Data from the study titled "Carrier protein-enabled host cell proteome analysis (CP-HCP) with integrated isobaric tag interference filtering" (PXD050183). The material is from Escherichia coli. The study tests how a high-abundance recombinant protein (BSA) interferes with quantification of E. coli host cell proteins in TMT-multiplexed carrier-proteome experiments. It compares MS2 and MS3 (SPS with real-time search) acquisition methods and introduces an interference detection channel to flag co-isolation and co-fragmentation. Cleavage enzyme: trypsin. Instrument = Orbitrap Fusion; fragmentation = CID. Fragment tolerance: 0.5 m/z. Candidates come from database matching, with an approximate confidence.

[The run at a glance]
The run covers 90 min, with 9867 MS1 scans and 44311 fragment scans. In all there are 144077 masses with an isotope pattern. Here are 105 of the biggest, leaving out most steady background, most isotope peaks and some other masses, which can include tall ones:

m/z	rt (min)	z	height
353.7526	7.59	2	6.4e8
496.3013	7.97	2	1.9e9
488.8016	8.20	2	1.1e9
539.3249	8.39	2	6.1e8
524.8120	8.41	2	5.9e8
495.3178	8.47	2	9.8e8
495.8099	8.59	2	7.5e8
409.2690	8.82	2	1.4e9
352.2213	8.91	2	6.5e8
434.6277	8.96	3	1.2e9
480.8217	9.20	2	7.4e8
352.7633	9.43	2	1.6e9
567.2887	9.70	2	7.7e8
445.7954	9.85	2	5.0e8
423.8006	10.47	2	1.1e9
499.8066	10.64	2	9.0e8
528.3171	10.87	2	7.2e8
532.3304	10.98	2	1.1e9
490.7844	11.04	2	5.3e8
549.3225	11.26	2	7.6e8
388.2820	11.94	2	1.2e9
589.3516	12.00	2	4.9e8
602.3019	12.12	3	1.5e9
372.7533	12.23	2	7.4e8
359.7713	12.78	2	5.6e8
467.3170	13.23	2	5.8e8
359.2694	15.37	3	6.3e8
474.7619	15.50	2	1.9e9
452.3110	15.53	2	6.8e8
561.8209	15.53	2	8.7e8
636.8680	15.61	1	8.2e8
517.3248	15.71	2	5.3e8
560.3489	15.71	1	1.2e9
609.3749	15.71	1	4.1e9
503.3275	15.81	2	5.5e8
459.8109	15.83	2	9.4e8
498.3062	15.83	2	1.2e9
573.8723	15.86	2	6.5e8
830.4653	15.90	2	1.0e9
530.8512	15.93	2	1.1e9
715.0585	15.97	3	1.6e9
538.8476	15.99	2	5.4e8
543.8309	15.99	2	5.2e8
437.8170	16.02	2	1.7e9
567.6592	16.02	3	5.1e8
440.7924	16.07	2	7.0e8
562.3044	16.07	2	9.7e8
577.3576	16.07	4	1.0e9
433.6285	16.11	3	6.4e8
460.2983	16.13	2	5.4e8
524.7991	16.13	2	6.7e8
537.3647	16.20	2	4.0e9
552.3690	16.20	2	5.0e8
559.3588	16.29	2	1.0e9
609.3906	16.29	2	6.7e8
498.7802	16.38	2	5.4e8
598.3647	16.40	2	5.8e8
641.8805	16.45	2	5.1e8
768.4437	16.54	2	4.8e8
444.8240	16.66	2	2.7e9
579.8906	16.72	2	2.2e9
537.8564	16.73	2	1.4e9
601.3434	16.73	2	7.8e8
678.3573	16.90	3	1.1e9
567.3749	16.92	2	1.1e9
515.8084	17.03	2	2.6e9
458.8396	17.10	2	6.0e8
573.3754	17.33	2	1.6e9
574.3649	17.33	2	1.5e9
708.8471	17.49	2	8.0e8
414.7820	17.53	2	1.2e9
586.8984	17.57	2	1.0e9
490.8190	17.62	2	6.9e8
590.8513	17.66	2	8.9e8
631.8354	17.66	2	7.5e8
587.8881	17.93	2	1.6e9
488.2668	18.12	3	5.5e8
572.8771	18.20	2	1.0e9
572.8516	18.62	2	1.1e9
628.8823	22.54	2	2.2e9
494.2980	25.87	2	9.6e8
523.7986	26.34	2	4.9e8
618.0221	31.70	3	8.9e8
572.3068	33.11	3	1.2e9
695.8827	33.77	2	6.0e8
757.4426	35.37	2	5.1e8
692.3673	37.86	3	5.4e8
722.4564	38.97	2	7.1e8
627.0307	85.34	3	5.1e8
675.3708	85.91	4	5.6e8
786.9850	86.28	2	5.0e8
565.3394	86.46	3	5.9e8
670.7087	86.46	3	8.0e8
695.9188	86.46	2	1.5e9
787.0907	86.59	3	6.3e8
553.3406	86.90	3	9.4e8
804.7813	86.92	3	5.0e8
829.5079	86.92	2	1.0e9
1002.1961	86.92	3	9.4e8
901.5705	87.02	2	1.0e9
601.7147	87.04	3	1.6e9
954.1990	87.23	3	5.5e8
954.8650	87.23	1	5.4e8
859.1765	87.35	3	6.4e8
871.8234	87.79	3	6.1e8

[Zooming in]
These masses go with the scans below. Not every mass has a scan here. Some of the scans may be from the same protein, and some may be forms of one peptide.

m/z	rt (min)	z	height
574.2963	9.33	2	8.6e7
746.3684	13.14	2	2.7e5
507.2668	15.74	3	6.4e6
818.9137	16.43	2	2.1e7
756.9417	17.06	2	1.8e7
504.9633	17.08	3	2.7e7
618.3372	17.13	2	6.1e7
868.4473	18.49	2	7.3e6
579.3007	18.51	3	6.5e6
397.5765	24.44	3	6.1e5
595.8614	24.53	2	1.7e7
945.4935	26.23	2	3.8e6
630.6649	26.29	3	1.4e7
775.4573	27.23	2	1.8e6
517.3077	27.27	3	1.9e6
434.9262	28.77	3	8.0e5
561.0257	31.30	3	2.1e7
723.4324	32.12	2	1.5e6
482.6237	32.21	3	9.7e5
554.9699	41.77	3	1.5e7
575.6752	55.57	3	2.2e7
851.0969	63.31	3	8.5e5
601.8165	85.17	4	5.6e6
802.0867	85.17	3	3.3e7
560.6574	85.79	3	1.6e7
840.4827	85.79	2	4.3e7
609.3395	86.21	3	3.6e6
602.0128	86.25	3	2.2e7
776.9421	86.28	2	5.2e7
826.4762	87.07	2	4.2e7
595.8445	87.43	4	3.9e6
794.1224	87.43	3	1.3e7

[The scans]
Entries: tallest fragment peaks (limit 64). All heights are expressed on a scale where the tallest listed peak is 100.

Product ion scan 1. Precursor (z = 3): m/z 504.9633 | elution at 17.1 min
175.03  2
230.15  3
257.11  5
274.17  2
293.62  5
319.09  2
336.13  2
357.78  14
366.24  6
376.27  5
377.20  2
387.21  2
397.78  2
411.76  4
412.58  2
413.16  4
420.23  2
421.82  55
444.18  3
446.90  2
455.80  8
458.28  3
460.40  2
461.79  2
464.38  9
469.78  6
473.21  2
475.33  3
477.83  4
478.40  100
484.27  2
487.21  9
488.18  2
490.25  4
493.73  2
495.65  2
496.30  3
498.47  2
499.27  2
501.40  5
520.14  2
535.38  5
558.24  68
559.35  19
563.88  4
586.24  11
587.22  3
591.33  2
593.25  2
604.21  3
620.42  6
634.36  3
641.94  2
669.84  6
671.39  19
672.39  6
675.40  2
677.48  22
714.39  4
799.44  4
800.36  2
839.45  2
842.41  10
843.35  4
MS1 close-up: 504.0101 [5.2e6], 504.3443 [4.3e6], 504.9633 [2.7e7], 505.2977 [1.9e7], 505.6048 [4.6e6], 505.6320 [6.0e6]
Ions assigned: 175.03 y1 | 274.17 y2 | 444.18 y4 | 501.40 y5 | 671.39 y7 | 799.44 y8 | 464.38 y9^2+ | 458.28 b2 | 586.24 b3 | 714.39 b4 | 357.78 b4^2+ | 842.41 b5 | 421.82 b5^2+ | 478.40 b6^2+ | 558.24 y6 or a3 | 587.22 b3 iso1 | 672.39 y7 iso1 | 800.36 y8 iso1 | 843.35 b5 iso1
Match: (+229.16)-EVQQQLGGGIVR (99%)
Source protein: ATP synthase subunit beta (atpD, P0ABB6)

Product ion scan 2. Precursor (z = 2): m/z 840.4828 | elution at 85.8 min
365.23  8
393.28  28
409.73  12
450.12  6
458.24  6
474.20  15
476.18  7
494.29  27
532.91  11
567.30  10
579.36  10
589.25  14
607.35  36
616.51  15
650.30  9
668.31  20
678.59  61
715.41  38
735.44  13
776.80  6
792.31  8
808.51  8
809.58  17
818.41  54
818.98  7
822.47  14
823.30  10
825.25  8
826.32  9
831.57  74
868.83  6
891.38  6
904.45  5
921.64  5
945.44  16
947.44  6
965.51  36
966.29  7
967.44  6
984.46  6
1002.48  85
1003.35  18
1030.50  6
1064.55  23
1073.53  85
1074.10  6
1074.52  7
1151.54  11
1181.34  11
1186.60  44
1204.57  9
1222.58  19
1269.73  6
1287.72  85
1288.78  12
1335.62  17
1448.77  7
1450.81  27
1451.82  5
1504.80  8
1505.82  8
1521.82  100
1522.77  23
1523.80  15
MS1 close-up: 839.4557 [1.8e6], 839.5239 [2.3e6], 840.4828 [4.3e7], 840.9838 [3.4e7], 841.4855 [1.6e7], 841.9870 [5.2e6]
Ions assigned: 458.24 y4 | 616.51 y6 | 715.41 y7 | 945.44 y9 | 1002.48 y10 | 1073.53 y11 | 1186.60 y12 | 1287.72 y13 | 393.28 b1 | 494.29 b2 | 607.35 b3 | 735.44 b5 | 965.51 b7 | 1064.55 b8 | 1151.54 b9 | 1222.58 b10 | 1335.62 b11 | 1448.77 b12 | 1505.82 b13 | 984.46 y10-H2O | 1269.73 y13-H2O | 476.18 b2-H2O | 589.25 b3-H2O | 818.41 b6-H2O | 947.44 b7-H2O | 1204.57 b10-H2O | 365.23 a1 | 579.36 a3 | 650.30 a4 | 808.51 a6 | 831.57 precursor-H2O^2+ | 1003.35 y10 iso1 | 1288.78 y13 iso1
Match: (+229.16)-YTLAGTEVSALLGR (99%)
Source protein: ATP synthase subunit beta (atpD, P0ABB6)

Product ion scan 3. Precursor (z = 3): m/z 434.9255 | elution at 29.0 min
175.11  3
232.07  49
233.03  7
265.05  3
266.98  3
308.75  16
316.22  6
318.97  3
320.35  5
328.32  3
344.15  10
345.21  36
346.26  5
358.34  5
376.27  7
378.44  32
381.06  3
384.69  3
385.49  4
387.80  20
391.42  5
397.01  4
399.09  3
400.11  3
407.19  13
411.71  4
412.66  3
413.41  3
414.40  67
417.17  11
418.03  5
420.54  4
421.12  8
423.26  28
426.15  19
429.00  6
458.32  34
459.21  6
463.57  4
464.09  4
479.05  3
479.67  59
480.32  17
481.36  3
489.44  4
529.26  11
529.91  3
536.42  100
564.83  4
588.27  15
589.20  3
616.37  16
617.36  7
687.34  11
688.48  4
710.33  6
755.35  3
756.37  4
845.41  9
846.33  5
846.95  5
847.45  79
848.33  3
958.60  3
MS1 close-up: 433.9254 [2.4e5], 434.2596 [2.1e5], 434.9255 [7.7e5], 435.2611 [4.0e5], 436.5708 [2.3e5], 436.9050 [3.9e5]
Against scan 2, the neutral mass is about 377.20 Da lighter. Shared peaks include scan 2's y4 and y6. Shifted by that mass: scan 2's b7 to 588.27 (b4 here), b8 to 687.34 (b5 here), b10 to 845.41 (b7 here), b11 to 958.60 (b8 here).
Ions assigned: 175.11 y1 | 232.07 y2 | 345.21 y3 | 458.32 y4 | 529.26 y5 | 616.37 y6 | 308.75 y6^2+ | 588.27 b4 | 687.34 b5 | 344.15 b5^2+ | 387.80 b6^2+ | 845.41 b7 | 958.60 b8 | 479.67 b8^2+ | 536.42 b9^2+ | 564.83 b10^2+ | 756.37 b6-H2O | 414.40 b7-H2O^2+ | 589.20 b4 iso1 | 617.36 y6 iso1 | 688.48 b5 iso1 | 846.33 b7 iso1
Match: (+229.16)-AGTEVSALLGR (99%)
Source protein: ATP synthase subunit beta (atpD, P0ABB6)

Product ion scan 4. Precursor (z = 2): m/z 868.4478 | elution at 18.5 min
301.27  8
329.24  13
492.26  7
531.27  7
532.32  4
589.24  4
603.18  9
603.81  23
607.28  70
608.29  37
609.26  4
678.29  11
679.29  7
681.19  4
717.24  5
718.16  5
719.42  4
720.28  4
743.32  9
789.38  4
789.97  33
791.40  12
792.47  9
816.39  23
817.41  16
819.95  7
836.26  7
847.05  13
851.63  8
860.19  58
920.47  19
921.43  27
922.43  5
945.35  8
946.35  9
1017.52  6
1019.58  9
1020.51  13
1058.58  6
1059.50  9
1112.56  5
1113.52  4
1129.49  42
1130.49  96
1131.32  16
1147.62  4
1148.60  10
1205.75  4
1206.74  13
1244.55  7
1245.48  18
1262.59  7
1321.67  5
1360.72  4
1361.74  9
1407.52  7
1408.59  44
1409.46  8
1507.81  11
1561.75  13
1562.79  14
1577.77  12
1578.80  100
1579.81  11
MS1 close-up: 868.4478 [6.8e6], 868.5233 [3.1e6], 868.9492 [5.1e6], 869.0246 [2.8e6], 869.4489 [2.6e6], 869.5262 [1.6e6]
Ions assigned: 717.24 y6 | 816.39 y7 | 945.35 y8 | 1058.58 y9 | 1129.49 y10 | 1407.52 y12 | 329.24 b1 | 492.26 b2 | 607.28 b3 | 678.29 b4 | 791.40 b5 | 920.47 b6 | 1019.58 b7 | 1147.62 b8 | 1561.75 b12 | 1112.56 y10-NH3 | 1130.49 b8-NH3 | 301.27 a1 | 608.29 b3 iso1 | 817.41 y7 iso1 | 1113.52 y10-NH3 iso1 | 1131.32 b8-NH3 iso1 | 1562.79 b12 iso1
Match: (+229.16)-VYDALEVQNGNER (99%)
Source protein: ATP synthase subunit beta (atpD, P0ABB6)

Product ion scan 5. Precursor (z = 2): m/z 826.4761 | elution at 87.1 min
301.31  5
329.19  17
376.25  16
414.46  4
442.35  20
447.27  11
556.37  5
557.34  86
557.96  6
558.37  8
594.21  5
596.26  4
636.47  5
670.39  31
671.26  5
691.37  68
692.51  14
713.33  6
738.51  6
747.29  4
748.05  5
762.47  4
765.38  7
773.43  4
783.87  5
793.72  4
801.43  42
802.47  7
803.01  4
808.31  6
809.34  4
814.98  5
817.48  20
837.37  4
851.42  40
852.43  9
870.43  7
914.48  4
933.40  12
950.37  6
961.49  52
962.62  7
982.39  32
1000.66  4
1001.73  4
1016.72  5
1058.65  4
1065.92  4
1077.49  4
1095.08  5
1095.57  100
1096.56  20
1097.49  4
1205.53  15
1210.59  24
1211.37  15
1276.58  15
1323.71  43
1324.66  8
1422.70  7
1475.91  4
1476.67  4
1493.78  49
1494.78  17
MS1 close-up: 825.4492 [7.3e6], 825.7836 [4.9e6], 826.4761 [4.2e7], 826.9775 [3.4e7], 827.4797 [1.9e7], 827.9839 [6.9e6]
Ions assigned: 376.25 y1 | 447.27 y2 | 594.21 y3 | 691.37 y4 | 851.42 y5 | 982.39 y6 | 1095.57 y7 | 1210.59 y8 | 1323.71 y9 | 329.19 b1 | 442.35 b2 | 557.34 b3 | 670.39 b4 | 801.43 b5 | 961.49 b6 | 1058.65 b7 | 1205.53 b8 | 1276.58 b9 | 1077.49 y7-H2O | 301.31 a1 | 773.43 a5 | 933.40 a6 | 817.48 precursor-H2O^2+ | 671.26 b4 iso1 | 692.51 y4 iso1 | 802.47 b5 iso1 | 852.43 y5 iso1 | 962.62 b6 iso1 | 1096.56 y7 iso1 | 1324.66 y9 iso1
Match: (+229.16)-VIDLMC(+57.02)PFAK(+229.16) (99%)
Source protein: ATP synthase subunit beta (atpD, P0ABB6)

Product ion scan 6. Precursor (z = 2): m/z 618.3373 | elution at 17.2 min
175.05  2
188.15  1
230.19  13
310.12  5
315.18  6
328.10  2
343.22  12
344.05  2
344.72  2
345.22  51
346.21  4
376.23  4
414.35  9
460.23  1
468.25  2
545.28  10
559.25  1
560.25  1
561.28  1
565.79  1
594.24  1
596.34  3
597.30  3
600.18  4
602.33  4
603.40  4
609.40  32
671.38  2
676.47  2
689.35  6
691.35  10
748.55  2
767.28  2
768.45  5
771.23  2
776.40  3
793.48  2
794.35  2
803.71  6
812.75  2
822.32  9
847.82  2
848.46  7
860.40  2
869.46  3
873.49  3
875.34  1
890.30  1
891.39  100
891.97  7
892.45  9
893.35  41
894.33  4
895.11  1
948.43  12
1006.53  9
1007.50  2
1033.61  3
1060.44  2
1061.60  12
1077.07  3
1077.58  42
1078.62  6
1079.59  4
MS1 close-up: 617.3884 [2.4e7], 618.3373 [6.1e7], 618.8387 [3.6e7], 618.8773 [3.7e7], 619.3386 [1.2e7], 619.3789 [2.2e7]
Ions assigned: 175.05 y1 | 345.22 y3 | 460.23 y4 | 691.35 y7 | 822.32 y8 | 893.35 y9 | 343.22 b1 | 414.35 b2 | 545.28 b3 | 602.33 b4 | 689.35 b5 | 776.40 b6 | 891.39 b7 | 948.43 b8 | 1061.60 b9 | 328.10 y3-NH3 | 671.38 b5-H2O | 873.49 b7-H2O | 315.18 a1 | 1033.61 a9 | 609.40 precursor-H2O^2+ | 894.33 y9 iso1
Match: (+229.16)-IAMGSSDGLR (99%)
Source protein: ATP synthase subunit beta (atpD, P0ABB6)

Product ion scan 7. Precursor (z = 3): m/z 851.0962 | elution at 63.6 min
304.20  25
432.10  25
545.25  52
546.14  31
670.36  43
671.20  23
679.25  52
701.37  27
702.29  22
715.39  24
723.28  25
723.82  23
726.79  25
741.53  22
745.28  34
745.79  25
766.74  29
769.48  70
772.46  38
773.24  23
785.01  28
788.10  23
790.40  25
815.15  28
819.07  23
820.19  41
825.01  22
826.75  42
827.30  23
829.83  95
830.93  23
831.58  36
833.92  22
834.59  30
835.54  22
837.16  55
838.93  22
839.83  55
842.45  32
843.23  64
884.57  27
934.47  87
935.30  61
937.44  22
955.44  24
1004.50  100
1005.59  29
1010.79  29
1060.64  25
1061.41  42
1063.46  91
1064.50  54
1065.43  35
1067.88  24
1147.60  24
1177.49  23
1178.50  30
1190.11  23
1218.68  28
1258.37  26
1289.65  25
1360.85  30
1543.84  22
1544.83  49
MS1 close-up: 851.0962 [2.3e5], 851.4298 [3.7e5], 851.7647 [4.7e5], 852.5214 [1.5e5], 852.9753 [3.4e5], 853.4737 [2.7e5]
Ions assigned: 304.20 y2 | 432.10 y3 | 701.37 y6 | 1177.49 y10 | 745.28 y13^2+ | 715.39 b5 | 772.46 b6 | 1063.46 b8 | 723.28 b12^2+ | 788.10 b13^2+ | 1060.64 b18^2+ | 545.25 y4 or b3 | 1064.50 b8 iso1
Match: (+229.16)-MPSAVGYQPTLAEEM(+15.99)GVLQER (90%)
Source protein: ATP synthase subunit beta (atpD, P0ABB6)

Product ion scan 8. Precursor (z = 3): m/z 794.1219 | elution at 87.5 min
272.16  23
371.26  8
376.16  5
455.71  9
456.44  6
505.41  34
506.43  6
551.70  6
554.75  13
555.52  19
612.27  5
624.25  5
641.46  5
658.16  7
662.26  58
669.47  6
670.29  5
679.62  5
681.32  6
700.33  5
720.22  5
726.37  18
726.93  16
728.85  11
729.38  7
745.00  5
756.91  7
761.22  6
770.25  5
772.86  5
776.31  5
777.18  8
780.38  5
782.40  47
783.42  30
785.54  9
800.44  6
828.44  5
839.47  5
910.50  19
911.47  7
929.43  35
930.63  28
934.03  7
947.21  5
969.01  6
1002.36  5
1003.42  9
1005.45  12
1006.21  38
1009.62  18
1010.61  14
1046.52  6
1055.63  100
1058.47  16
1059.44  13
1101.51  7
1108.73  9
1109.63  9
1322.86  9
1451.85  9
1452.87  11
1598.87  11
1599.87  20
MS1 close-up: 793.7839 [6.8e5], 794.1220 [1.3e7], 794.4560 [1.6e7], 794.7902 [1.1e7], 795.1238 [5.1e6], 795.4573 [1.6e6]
Ions assigned: 272.16 y2 | 371.26 y3 | 782.40 y7 | 929.43 y8 | 1058.47 y9 | 669.47 b4 | 839.47 b6 | 910.50 b7 | 455.71 b7^2+ | 1009.62 b8 | 505.41 b8^2+ | 1108.73 b9 | 554.75 b9^2+ | 612.27 b10^2+ | 1322.86 b11 | 662.26 b11^2+ | 1451.85 b12 | 726.37 b12^2+ | 1598.87 b13 | 1005.45 b17^2+ | 641.46 a4 | 783.42 y7 iso1 | 1010.61 b8 iso1 | 1059.44 y9 iso1
Match: (+229.16)-IVQVIGAVVDVEFPQDAVPR (99%)
Source protein: ATP synthase subunit beta (atpD, P0ABB6)

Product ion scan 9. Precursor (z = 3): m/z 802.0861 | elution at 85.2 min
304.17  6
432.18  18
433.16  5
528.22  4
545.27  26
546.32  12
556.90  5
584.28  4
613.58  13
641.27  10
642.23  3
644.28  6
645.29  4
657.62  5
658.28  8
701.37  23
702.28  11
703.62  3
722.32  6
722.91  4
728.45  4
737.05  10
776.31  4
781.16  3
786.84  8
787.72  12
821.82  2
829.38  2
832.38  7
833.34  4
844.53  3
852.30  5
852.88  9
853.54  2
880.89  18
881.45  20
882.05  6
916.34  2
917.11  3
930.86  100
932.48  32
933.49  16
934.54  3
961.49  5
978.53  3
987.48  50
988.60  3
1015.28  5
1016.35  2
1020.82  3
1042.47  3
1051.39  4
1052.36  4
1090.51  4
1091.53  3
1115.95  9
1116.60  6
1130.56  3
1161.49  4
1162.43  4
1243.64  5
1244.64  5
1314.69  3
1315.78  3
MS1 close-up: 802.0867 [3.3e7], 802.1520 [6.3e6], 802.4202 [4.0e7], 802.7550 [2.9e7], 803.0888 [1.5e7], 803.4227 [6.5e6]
Relative to scan 7, the neutral mass is about 147.03 Da lighter. Shared peaks include scan 7's y2, y3 and y6. Moved by the same mass, divided by the ion's charge: that scan's b18^2+ to 987.48 (b17^2+ here).
Ions assigned: 304.17 y2 | 432.18 y3 | 545.27 y4 | 644.28 y5 | 701.37 y6 | 832.38 y7 | 961.49 y8 | 1090.51 y9 | 1161.49 y10 | 737.05 y13^2+ | 584.28 b4 | 641.27 b5 | 932.48 b7 | 1130.56 b9 | 1243.64 b10 | 1314.69 b11 | 658.28 b11^2+ | 722.32 b12^2+ | 786.84 b13^2+ | 852.88 b14^2+ | 880.89 b15^2+ | 930.86 b16^2+ | 987.48 b17^2+ | 1115.95 b19^2+ | 528.22 y4-NH3 | 613.58 b10-H2O^2+ | 433.16 y3 iso1 | 546.32 y4 iso1 | 642.23 b5 iso1 | 702.28 y6 iso1 | 833.34 y7 iso1 | 933.49 b7 iso1 | 1091.53 y9 iso1 | 1162.43 y10 iso1 | 1244.64 b10 iso1 | 1315.78 b11 iso1
Match: (+229.16)-PSAVGYQPTLAEEMGVLQER (99%)
Source protein: ATP synthase subunit beta (atpD, P0ABB6)

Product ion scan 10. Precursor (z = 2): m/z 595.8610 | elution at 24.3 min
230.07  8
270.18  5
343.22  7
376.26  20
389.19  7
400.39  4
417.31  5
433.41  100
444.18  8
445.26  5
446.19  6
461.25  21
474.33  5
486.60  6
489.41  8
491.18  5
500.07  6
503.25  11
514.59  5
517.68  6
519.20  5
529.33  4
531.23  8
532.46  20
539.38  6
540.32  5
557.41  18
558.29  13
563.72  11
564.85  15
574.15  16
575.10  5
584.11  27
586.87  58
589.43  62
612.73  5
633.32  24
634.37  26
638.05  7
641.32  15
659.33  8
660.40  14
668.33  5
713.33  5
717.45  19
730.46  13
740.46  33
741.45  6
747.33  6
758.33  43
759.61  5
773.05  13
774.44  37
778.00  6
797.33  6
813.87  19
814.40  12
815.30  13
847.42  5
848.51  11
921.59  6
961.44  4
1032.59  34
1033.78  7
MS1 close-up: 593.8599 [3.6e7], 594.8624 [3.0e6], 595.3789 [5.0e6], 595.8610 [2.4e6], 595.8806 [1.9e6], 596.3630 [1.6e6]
Ions assigned: 376.26 y1 | 433.41 y2 | 532.46 y3 | 589.43 y4 | 660.40 y5 | 717.45 y6 | 774.44 y7 | 921.59 y8 | 461.25 y8^2+ | 270.18 b3 | 417.31 b4 | 474.33 b5 | 531.23 b6 | 659.33 b8 | 758.33 b9 | 815.30 b10 | 641.32 b8-H2O | 740.46 b9-H2O | 797.33 b10-H2O | 389.19 a4 | 503.25 a6 | 730.46 a9 | 586.87 precursor-H2O^2+ | 741.45 b9-H2O iso1
Match: VGLFGGAGVGK(+229.16) (99%)
Source protein: ATP synthase subunit beta (atpD, P0ABB6)

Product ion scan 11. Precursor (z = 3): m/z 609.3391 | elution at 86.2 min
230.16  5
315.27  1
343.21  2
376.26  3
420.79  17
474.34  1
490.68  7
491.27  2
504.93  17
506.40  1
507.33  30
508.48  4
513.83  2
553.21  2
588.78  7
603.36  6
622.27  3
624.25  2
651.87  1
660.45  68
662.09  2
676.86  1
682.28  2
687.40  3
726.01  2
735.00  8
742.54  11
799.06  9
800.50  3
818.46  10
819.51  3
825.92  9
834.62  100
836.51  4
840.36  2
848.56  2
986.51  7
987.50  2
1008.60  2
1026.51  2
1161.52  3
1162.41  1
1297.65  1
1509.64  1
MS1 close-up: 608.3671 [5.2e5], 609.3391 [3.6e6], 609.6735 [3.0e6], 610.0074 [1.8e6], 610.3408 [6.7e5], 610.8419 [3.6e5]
Ions assigned: 376.26 y1 | 507.33 y2 | 622.27 y3 | 818.46 y5 | 1026.51 y7 | 742.54 y11^2+ | 343.21 b1 | 474.34 b2 | 687.40 b4 | 1008.60 b7 | 660.45 b10^2+ | 726.01 b11^2+ | 504.93 b7^2+ or y7-H2O^2+ | 508.48 y2 iso1 | 819.51 y5 iso1
Match: (+229.16)-IMNVLGEPVDMK(+229.16) and a sodium ion in place of a proton (+21.982 Da), position not fixed by the fragments (90%)
Source protein: ATP synthase subunit beta (atpD, P0ABB6)

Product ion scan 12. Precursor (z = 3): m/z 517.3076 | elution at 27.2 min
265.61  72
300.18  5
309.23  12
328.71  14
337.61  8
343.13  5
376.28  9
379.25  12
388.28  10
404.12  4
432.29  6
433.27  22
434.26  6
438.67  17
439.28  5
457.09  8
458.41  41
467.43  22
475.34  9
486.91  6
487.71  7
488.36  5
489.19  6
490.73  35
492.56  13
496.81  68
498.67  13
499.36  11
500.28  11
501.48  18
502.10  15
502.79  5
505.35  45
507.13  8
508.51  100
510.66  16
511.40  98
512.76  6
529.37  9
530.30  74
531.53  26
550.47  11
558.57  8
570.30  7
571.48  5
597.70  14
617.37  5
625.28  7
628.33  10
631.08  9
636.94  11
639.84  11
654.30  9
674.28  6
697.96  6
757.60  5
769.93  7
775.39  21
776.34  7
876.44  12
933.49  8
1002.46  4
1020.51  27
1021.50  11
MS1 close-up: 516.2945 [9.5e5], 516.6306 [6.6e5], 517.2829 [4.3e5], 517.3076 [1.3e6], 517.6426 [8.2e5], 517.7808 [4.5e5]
Ions assigned: 376.28 y1 | 433.27 y2 | 530.30 y3 | 617.37 y4 | 309.23 y4^2+ | 674.28 y5 | 337.61 y5^2+ | 529.37 b3 | 628.33 b4 | 876.44 b6 | 438.67 b6^2+ | 933.49 b7 | 467.43 b7^2+ | 1020.51 b8 | 510.66 b8^2+ | 328.71 y5-H2O^2+ | 458.41 b7-H2O^2+ | 1002.46 b8-H2O | 550.47 b9-H2O^2+ | 379.25 b5-H2O^2+ or y6-H2O^2+ | 388.28 y6^2+ or b5^2+ | 775.39 y6 or b5 | 434.26 y2 iso1
Match: (+229.16)-VAEVFTGSPGK(+229.16) (99%)
Source protein: ATP synthase subunit beta (atpD, P0ABB6)

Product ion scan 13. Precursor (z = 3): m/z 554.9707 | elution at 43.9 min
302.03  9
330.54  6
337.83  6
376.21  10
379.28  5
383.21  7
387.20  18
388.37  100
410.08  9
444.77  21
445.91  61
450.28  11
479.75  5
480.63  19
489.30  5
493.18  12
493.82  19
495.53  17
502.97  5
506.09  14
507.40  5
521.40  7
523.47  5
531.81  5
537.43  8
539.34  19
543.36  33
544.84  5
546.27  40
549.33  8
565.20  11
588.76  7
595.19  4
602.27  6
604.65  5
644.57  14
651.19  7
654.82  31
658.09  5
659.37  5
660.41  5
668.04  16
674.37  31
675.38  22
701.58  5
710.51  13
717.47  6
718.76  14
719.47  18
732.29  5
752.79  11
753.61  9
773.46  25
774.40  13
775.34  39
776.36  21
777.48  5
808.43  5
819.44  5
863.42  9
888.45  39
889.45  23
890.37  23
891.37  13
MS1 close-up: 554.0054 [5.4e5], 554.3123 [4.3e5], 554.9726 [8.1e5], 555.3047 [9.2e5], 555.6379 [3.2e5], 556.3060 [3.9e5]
Ions assigned: 450.28 y4 | 565.20 y5 | 775.34 y7 | 388.37 y7^2+ | 445.91 y8^2+ | 495.53 y9^2+ | 674.37 b4 | 773.46 b5 | 888.45 b6 | 444.77 b6^2+ | 493.18 b7^2+ | 774.40 b5 iso1 | 776.36 y7 iso1 | 889.45 b6 iso1
Match: (+229.16)-IYPAVDPLDSTSR (99%)
Source protein: ATP synthase subunit beta (atpD, P0ABB6)

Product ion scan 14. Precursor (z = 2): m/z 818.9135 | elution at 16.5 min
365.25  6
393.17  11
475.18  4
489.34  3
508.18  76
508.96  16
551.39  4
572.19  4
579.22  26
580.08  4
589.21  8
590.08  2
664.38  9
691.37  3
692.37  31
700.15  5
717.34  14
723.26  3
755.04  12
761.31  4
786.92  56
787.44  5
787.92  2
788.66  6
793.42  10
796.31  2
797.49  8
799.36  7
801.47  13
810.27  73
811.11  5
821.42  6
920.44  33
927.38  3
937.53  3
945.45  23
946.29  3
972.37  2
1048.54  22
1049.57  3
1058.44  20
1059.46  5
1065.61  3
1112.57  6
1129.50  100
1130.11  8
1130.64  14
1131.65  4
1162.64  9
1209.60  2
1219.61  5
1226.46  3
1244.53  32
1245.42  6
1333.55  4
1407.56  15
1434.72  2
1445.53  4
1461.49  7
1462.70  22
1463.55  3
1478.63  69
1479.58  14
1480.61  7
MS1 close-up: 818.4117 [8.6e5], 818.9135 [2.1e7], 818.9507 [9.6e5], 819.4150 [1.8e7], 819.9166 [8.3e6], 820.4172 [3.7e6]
Against scan 4, this peptide measures about 99.07 Da lighter. The peaks in common include scan 4's y6, y8, y9 and y10. Shifted by that mass: scan 4's b2 to 393.17 (b1 here), b3 to 508.18 (b2 here), b4 to 579.22 (b3 here), b5 to 692.37 (b4 here), b6 to 821.42 (b5 here).
Ions assigned: 475.18 y4 | 589.21 y5 | 717.34 y6 | 945.45 y8 | 1058.44 y9 | 1129.50 y10 | 1244.53 y11 | 393.17 b1 | 508.18 b2 | 579.22 b3 | 692.37 b4 | 821.42 b5 | 920.44 b6 | 1048.54 b7 | 1162.64 b8 | 1219.61 b9 | 1333.55 b10 | 1462.70 b11 | 572.19 y5-NH3 | 799.36 y7-NH3 | 927.38 y8-H2O | 1112.57 y10-NH3 | 1226.46 y11-H2O | 1445.53 b11-NH3 | 365.25 a1 | 551.39 a3 | 664.38 a4 | 793.42 a5 | 1434.72 a11 | 810.27 precursor-H2O^2+ | 580.08 b3 iso1 | 590.08 y5 iso1 | 946.29 y8 iso1 | 1049.57 b7 iso1 | 1059.46 y9 iso1 | 1245.42 y11 iso1 | 1463.55 b11 iso1
Match: (+229.16)-YDALEVQNGNER (99%)
Source protein: ATP synthase subunit beta (atpD, P0ABB6)

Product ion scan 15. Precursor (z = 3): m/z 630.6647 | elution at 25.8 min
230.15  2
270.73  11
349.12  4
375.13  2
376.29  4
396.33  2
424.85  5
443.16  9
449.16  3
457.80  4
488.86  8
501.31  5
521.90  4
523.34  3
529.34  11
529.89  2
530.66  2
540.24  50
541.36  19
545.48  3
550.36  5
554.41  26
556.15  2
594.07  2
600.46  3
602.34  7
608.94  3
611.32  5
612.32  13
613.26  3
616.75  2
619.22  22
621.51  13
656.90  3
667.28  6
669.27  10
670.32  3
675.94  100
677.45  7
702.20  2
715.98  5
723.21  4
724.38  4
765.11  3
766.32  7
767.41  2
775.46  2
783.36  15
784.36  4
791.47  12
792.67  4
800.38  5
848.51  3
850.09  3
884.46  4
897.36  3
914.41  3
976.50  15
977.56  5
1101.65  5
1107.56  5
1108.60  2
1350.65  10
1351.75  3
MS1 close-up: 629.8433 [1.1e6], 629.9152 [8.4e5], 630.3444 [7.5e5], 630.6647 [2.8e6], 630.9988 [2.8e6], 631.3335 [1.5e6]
Ions assigned: 443.16 y4 | 540.24 y5 | 270.73 y5^2+ | 669.27 y6 | 783.36 y7 | 914.41 y8 | 457.80 y8^2+ | 521.90 y9^2+ | 550.36 y10^2+ | 529.34 b3 | 791.47 b5 | 848.51 b6 | 976.50 b7 | 488.86 b7^2+ | 1107.56 b8 | 554.41 b8^2+ | 1350.65 b10 | 675.94 b10^2+ | 724.38 b11^2+ | 766.32 y7-NH3 | 897.36 y8-NH3 | 602.34 b9-H2O^2+ | 501.31 a3 | 541.36 y5 iso1 | 670.32 y6 iso1 | 767.41 y7-NH3 iso1 | 784.36 y7 iso1 | 977.56 b7 iso1 | 1108.60 b8 iso1 | 1351.75 b10 iso1
Match: (+229.16)-VSLVYGQMNEPPGNR (99%)
Source protein: ATP synthase subunit beta (atpD, P0ABB6)

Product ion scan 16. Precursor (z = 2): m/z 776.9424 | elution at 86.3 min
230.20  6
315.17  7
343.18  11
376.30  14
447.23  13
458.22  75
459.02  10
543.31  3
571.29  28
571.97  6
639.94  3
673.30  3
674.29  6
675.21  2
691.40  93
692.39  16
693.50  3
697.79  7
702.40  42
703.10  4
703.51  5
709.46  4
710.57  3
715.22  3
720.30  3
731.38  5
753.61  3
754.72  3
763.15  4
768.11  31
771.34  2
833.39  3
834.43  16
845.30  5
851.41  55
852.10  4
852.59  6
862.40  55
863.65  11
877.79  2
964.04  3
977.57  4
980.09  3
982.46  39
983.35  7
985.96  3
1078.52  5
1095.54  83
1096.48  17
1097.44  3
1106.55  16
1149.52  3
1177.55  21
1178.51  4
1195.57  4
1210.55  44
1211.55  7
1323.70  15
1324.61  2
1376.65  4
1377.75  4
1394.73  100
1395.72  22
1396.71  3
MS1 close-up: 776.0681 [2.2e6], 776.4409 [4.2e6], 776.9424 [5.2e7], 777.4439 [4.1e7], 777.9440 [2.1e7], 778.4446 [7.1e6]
Against scan 5, this peptide measures about 99.07 Da lighter. Recurring here: that scan's y1, y2, y4, y5, y6, y7 and y8. Shifted by that mass: that scan's b2 to 343.18 (b1 here), b3 to 458.22 (b2 here), b4 to 571.29 (b3 here), b5 to 702.40 (b4 here), b6 to 862.40 (b5 here).
Ions assigned: 376.30 y1 | 447.23 y2 | 691.40 y4 | 851.41 y5 | 982.46 y6 | 1095.54 y7 | 1210.55 y8 | 343.18 b1 | 458.22 b2 | 571.29 b3 | 702.40 b4 | 862.40 b5 | 1106.55 b7 | 1177.55 b8 | 833.39 y5-H2O | 315.17 a1 | 543.31 a3 | 1149.52 a8 | 834.43 y5-NH3 or a5 | 768.11 precursor-H2O^2+ | 692.39 y4 iso1 | 983.35 y6 iso1 | 1096.48 y7 iso1 | 1178.51 b8 iso1 | 1211.55 y8 iso1
Match: (+229.16)-IDLMC(+57.02)PFAK(+229.16) (99%)
Source protein: ATP synthase subunit beta (atpD, P0ABB6)

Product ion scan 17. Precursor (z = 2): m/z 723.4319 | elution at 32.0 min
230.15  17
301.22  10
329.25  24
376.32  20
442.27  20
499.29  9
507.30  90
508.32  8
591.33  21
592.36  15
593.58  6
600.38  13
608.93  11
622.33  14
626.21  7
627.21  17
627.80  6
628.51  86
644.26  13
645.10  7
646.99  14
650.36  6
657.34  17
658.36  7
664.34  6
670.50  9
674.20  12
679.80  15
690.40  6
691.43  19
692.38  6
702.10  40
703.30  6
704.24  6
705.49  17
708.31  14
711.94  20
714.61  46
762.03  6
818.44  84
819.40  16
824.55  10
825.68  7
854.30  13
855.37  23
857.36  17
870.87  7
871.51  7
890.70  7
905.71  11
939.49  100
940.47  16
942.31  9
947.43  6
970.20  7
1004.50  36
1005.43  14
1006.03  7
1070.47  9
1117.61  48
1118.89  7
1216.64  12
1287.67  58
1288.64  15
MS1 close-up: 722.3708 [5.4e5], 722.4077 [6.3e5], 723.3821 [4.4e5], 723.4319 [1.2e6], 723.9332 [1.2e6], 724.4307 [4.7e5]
Compared with scan 11, this peptide measures about 380.15 Da lighter. Recurring here: scan 11's y1, y2, y3 and y5. Moved by the same mass: scan 11's b7 to 628.51 (b4 here).
Ions assigned: 376.32 y1 | 507.30 y2 | 622.33 y3 | 818.44 y5 | 947.43 y6 | 1004.50 y7 | 1117.61 y8 | 329.25 b1 | 442.27 b2 | 499.29 b3 | 628.51 b4 | 824.55 b6 | 939.49 b7 | 1070.47 b8 | 301.22 a1 | 600.38 a4 | 714.61 precursor-H2O^2+ | 508.32 y2 iso1 | 819.40 y5 iso1 | 940.47 b7 iso1 | 1005.43 y7 iso1
Match: (+229.16)-VLGEPVDMK(+229.16) (99%)
Source protein: ATP synthase subunit beta (atpD, P0ABB6)

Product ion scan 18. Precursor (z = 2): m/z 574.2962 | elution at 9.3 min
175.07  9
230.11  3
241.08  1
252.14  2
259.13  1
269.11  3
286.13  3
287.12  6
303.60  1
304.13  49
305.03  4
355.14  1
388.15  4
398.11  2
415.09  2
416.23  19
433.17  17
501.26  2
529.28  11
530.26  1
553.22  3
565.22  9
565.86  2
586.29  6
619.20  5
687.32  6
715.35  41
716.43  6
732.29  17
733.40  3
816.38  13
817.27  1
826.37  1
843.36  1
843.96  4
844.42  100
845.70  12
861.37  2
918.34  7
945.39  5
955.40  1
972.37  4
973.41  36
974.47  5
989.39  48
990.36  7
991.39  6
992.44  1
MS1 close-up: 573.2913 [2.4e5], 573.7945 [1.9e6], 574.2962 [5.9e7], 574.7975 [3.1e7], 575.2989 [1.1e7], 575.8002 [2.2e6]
Ions assigned: 175.07 y1 | 304.13 y2 | 433.17 y3 | 619.20 y5 | 732.29 y6 | 861.37 y7 | 416.23 b2 | 529.28 b3 | 586.29 b4 | 715.35 b5 | 844.42 b6 | 973.41 b7 | 286.13 y2-H2O | 415.09 y3-H2O | 843.36 y7-H2O | 398.11 b2-H2O | 826.37 b6-H2O | 955.40 b7-H2O | 259.13 a1 | 388.15 a2 | 501.26 a3 | 687.32 a5 | 816.38 a6 | 945.39 a7 | 565.22 precursor-H2O^2+ | 530.26 b3 iso1 | 716.43 b5 iso1 | 733.40 y6 iso1 | 974.47 b7 iso1
Match: (+229.16)-GEIGEEER (99%)
Source protein: ATP synthase subunit beta (atpD, P0ABB6)

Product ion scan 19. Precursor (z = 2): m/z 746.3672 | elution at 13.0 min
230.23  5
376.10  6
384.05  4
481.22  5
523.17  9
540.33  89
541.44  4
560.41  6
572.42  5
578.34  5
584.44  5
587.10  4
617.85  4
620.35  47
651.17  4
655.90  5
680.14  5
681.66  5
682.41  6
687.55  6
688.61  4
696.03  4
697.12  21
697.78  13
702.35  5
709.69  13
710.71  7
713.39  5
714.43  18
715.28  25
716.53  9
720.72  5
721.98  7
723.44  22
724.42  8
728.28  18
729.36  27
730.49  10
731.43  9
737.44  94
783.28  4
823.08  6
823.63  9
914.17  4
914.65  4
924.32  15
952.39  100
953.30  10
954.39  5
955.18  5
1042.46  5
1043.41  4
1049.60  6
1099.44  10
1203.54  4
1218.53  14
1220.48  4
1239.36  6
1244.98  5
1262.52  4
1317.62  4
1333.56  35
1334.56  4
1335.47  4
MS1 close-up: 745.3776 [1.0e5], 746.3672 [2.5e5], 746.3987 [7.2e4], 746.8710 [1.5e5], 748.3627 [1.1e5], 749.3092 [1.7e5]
Relative to scan 15, the neutral mass is about 398.25 Da lighter. The peaks in common include that scan's y5 and y7. Moved by the same mass: that scan's b7 to 578.34 (b3 here), b10 to 952.39 (b6 here).
Ions assigned: 540.33 y5 | 783.28 y7 | 1042.46 y9 | 1099.44 y10 | 578.34 b3 | 823.63 b5 | 952.39 b6 | 1049.60 b7 | 1203.54 b9 | 1317.62 b10 | 523.17 y5-NH3 | 560.41 b3-H2O | 737.44 precursor-H2O^2+ | 541.44 y5 iso1 | 953.30 b6 iso1 | 1043.41 y9 iso1
Match: (+229.16)-YGQMNEPPGNR (99%)
Source protein: ATP synthase subunit beta (atpD, P0ABB6)

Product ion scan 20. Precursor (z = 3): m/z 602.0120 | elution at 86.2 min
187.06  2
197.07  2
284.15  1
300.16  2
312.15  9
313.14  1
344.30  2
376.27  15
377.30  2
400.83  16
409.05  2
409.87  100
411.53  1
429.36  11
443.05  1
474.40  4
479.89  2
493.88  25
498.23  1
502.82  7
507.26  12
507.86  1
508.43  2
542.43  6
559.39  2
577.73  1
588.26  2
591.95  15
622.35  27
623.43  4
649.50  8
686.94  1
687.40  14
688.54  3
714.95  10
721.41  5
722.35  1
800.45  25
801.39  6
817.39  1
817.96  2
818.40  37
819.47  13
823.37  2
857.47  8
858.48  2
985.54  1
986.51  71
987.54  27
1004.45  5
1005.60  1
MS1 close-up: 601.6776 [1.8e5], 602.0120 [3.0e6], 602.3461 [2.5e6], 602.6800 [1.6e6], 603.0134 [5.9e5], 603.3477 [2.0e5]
Compared with scan 11, the neutral mass is about 21.98 Da lighter. Shared peaks include that scan's b4, y1, y2, y3 and y5. Shifted by that mass, divided by the ion's charge: scan 11's b7 to 986.51, b10^2+ to 649.50, b11^2+ to 714.95, y7 to 1004.45.
Ions assigned: 376.27 y1 | 507.26 y2 | 622.35 y3 | 312.15 y3^2+ | 721.41 y4 | 818.40 y5 | 409.87 y5^2+ | 1004.45 y7 | 502.82 y7^2+ | 687.40 b4 | 344.30 b4^2+ | 800.45 b5 | 857.47 b6 | 429.36 b6^2+ | 986.51 b7 | 542.43 b8^2+ | 591.95 b9^2+ | 649.50 b10^2+ | 714.95 b11^2+ | 400.83 b5^2+ or y5-H2O^2+ | 493.88 b7^2+ or y7-H2O^2+ | 377.30 y1 iso1 | 623.43 y3 iso1 | 688.54 b4 iso1 | 722.35 y4 iso1 | 819.47 y5 iso1 | 858.48 b6 iso1 | 987.54 b7 iso1 | 1005.60 y7 iso1
Match: (+229.16)-IMNVLGEPVDMK(+229.16) (99%)
Source protein: ATP synthase subunit beta (atpD, P0ABB6)

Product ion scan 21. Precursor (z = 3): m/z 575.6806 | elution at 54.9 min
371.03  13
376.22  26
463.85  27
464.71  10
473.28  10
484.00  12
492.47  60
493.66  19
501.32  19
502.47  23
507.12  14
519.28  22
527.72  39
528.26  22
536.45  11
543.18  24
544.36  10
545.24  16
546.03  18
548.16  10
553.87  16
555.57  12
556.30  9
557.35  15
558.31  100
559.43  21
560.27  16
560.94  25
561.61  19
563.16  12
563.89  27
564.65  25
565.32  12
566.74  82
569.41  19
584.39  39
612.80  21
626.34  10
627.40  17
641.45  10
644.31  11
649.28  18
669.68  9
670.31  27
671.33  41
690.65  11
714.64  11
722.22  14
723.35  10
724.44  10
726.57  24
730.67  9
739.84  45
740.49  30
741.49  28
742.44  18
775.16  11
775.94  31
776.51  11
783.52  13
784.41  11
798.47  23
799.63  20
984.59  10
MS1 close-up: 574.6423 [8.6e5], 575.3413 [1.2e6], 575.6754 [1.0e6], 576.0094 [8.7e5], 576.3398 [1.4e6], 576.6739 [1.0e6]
Relative to scan 1, this peptide measures about 212.15 Da heavier. The peaks in common include scan 1's y5 and y7. Moved by the same mass, divided by the ion's charge: that scan's b3 to 798.47 (b5 here), b5^2+ to 527.72 (b7^2+ here), b6^2+ to 584.39 (b8^2+ here).
Ions assigned: 501.32 y5 | 558.31 y6 | 671.33 y7 | 798.47 b5 | 527.72 b7^2+ | 584.39 b8^2+ | 612.80 b9^2+ | 641.45 b10^2+ | 726.57 b12^2+ | 775.94 b13^2+ | 559.43 y6 iso1
Match: (+229.16)-VLEVQQQLGGGIVR (90%)
Source protein: ATP synthase subunit beta (atpD, P0ABB6)

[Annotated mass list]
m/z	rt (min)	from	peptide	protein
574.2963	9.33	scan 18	(+229.16)-GEIGEEER	atpD
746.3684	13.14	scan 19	(+229.16)-YGQMNEPPGNR	atpD
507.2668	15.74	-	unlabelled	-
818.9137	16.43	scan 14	(+229.16)-YDALEVQNGNER	atpD
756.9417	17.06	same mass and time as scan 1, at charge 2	(+229.16)-EVQQQLGGGIVR	atpD
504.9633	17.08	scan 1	(+229.16)-EVQQQLGGGIVR	atpD
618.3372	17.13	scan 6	(+229.16)-IAMGSSDGLR	atpD
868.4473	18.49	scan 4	(+229.16)-VYDALEVQNGNER	atpD
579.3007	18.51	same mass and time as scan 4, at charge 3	(+229.16)-VYDALEVQNGNER	atpD
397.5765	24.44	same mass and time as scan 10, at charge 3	VGLFGGAGVGK(+229.16)	atpD
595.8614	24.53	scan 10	VGLFGGAGVGK(+229.16)	atpD
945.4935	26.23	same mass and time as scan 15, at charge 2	(+229.16)-VSLVYGQMNEPPGNR	atpD
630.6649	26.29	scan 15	(+229.16)-VSLVYGQMNEPPGNR	atpD
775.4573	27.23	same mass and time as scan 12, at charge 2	(+229.16)-VAEVFTGSPGK(+229.16)	atpD
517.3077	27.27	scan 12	(+229.16)-VAEVFTGSPGK(+229.16)	atpD
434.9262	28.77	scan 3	(+229.16)-AGTEVSALLGR	atpD
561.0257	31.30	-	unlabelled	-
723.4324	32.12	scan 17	(+229.16)-VLGEPVDMK(+229.16)	atpD
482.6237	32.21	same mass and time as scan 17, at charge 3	(+229.16)-VLGEPVDMK(+229.16)	atpD
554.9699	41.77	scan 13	(+229.16)-IYPAVDPLDSTSR	atpD
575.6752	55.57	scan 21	(+229.16)-VLEVQQQLGGGIVR	atpD
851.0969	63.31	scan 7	(+229.16)-MPSAVGYQPTLAEEM(+15.99)GVLQER	atpD
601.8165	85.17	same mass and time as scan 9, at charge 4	(+229.16)-PSAVGYQPTLAEEMGVLQER	atpD
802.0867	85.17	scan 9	(+229.16)-PSAVGYQPTLAEEMGVLQER	atpD
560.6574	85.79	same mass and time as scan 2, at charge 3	(+229.16)-YTLAGTEVSALLGR	atpD
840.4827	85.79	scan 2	(+229.16)-YTLAGTEVSALLGR	atpD
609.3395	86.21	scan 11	(+229.16)-IMNVLGEPVDMK(+229.16) + a sodium ion in place of a proton (+21.982 Da) (site open)	atpD
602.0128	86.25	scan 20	(+229.16)-IMNVLGEPVDMK(+229.16)	atpD
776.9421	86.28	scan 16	(+229.16)-IDLMC(+57.02)PFAK(+229.16)	atpD
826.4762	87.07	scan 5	(+229.16)-VIDLMC(+57.02)PFAK(+229.16)	atpD
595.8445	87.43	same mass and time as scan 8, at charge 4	(+229.16)-IVQVIGAVVDVEFPQDAVPR	atpD
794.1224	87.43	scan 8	(+229.16)-IVQVIGAVVDVEFPQDAVPR	atpD

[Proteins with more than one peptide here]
- Scans 1, 2, 3, 4, 5, 6, 7, 8, 9, 10, 11, 12, 13, 14, 15, 16, 17, 18, 19, 20 and 21: 20 peptides of ATP synthase subunit beta (atpD, P0ABB6). These scans cover residues 6-38, 40-53, 55-64, 88-107, 133-142, 146-156, 203-217, 248-282, 331-343 and 407-417 of its 460 residues.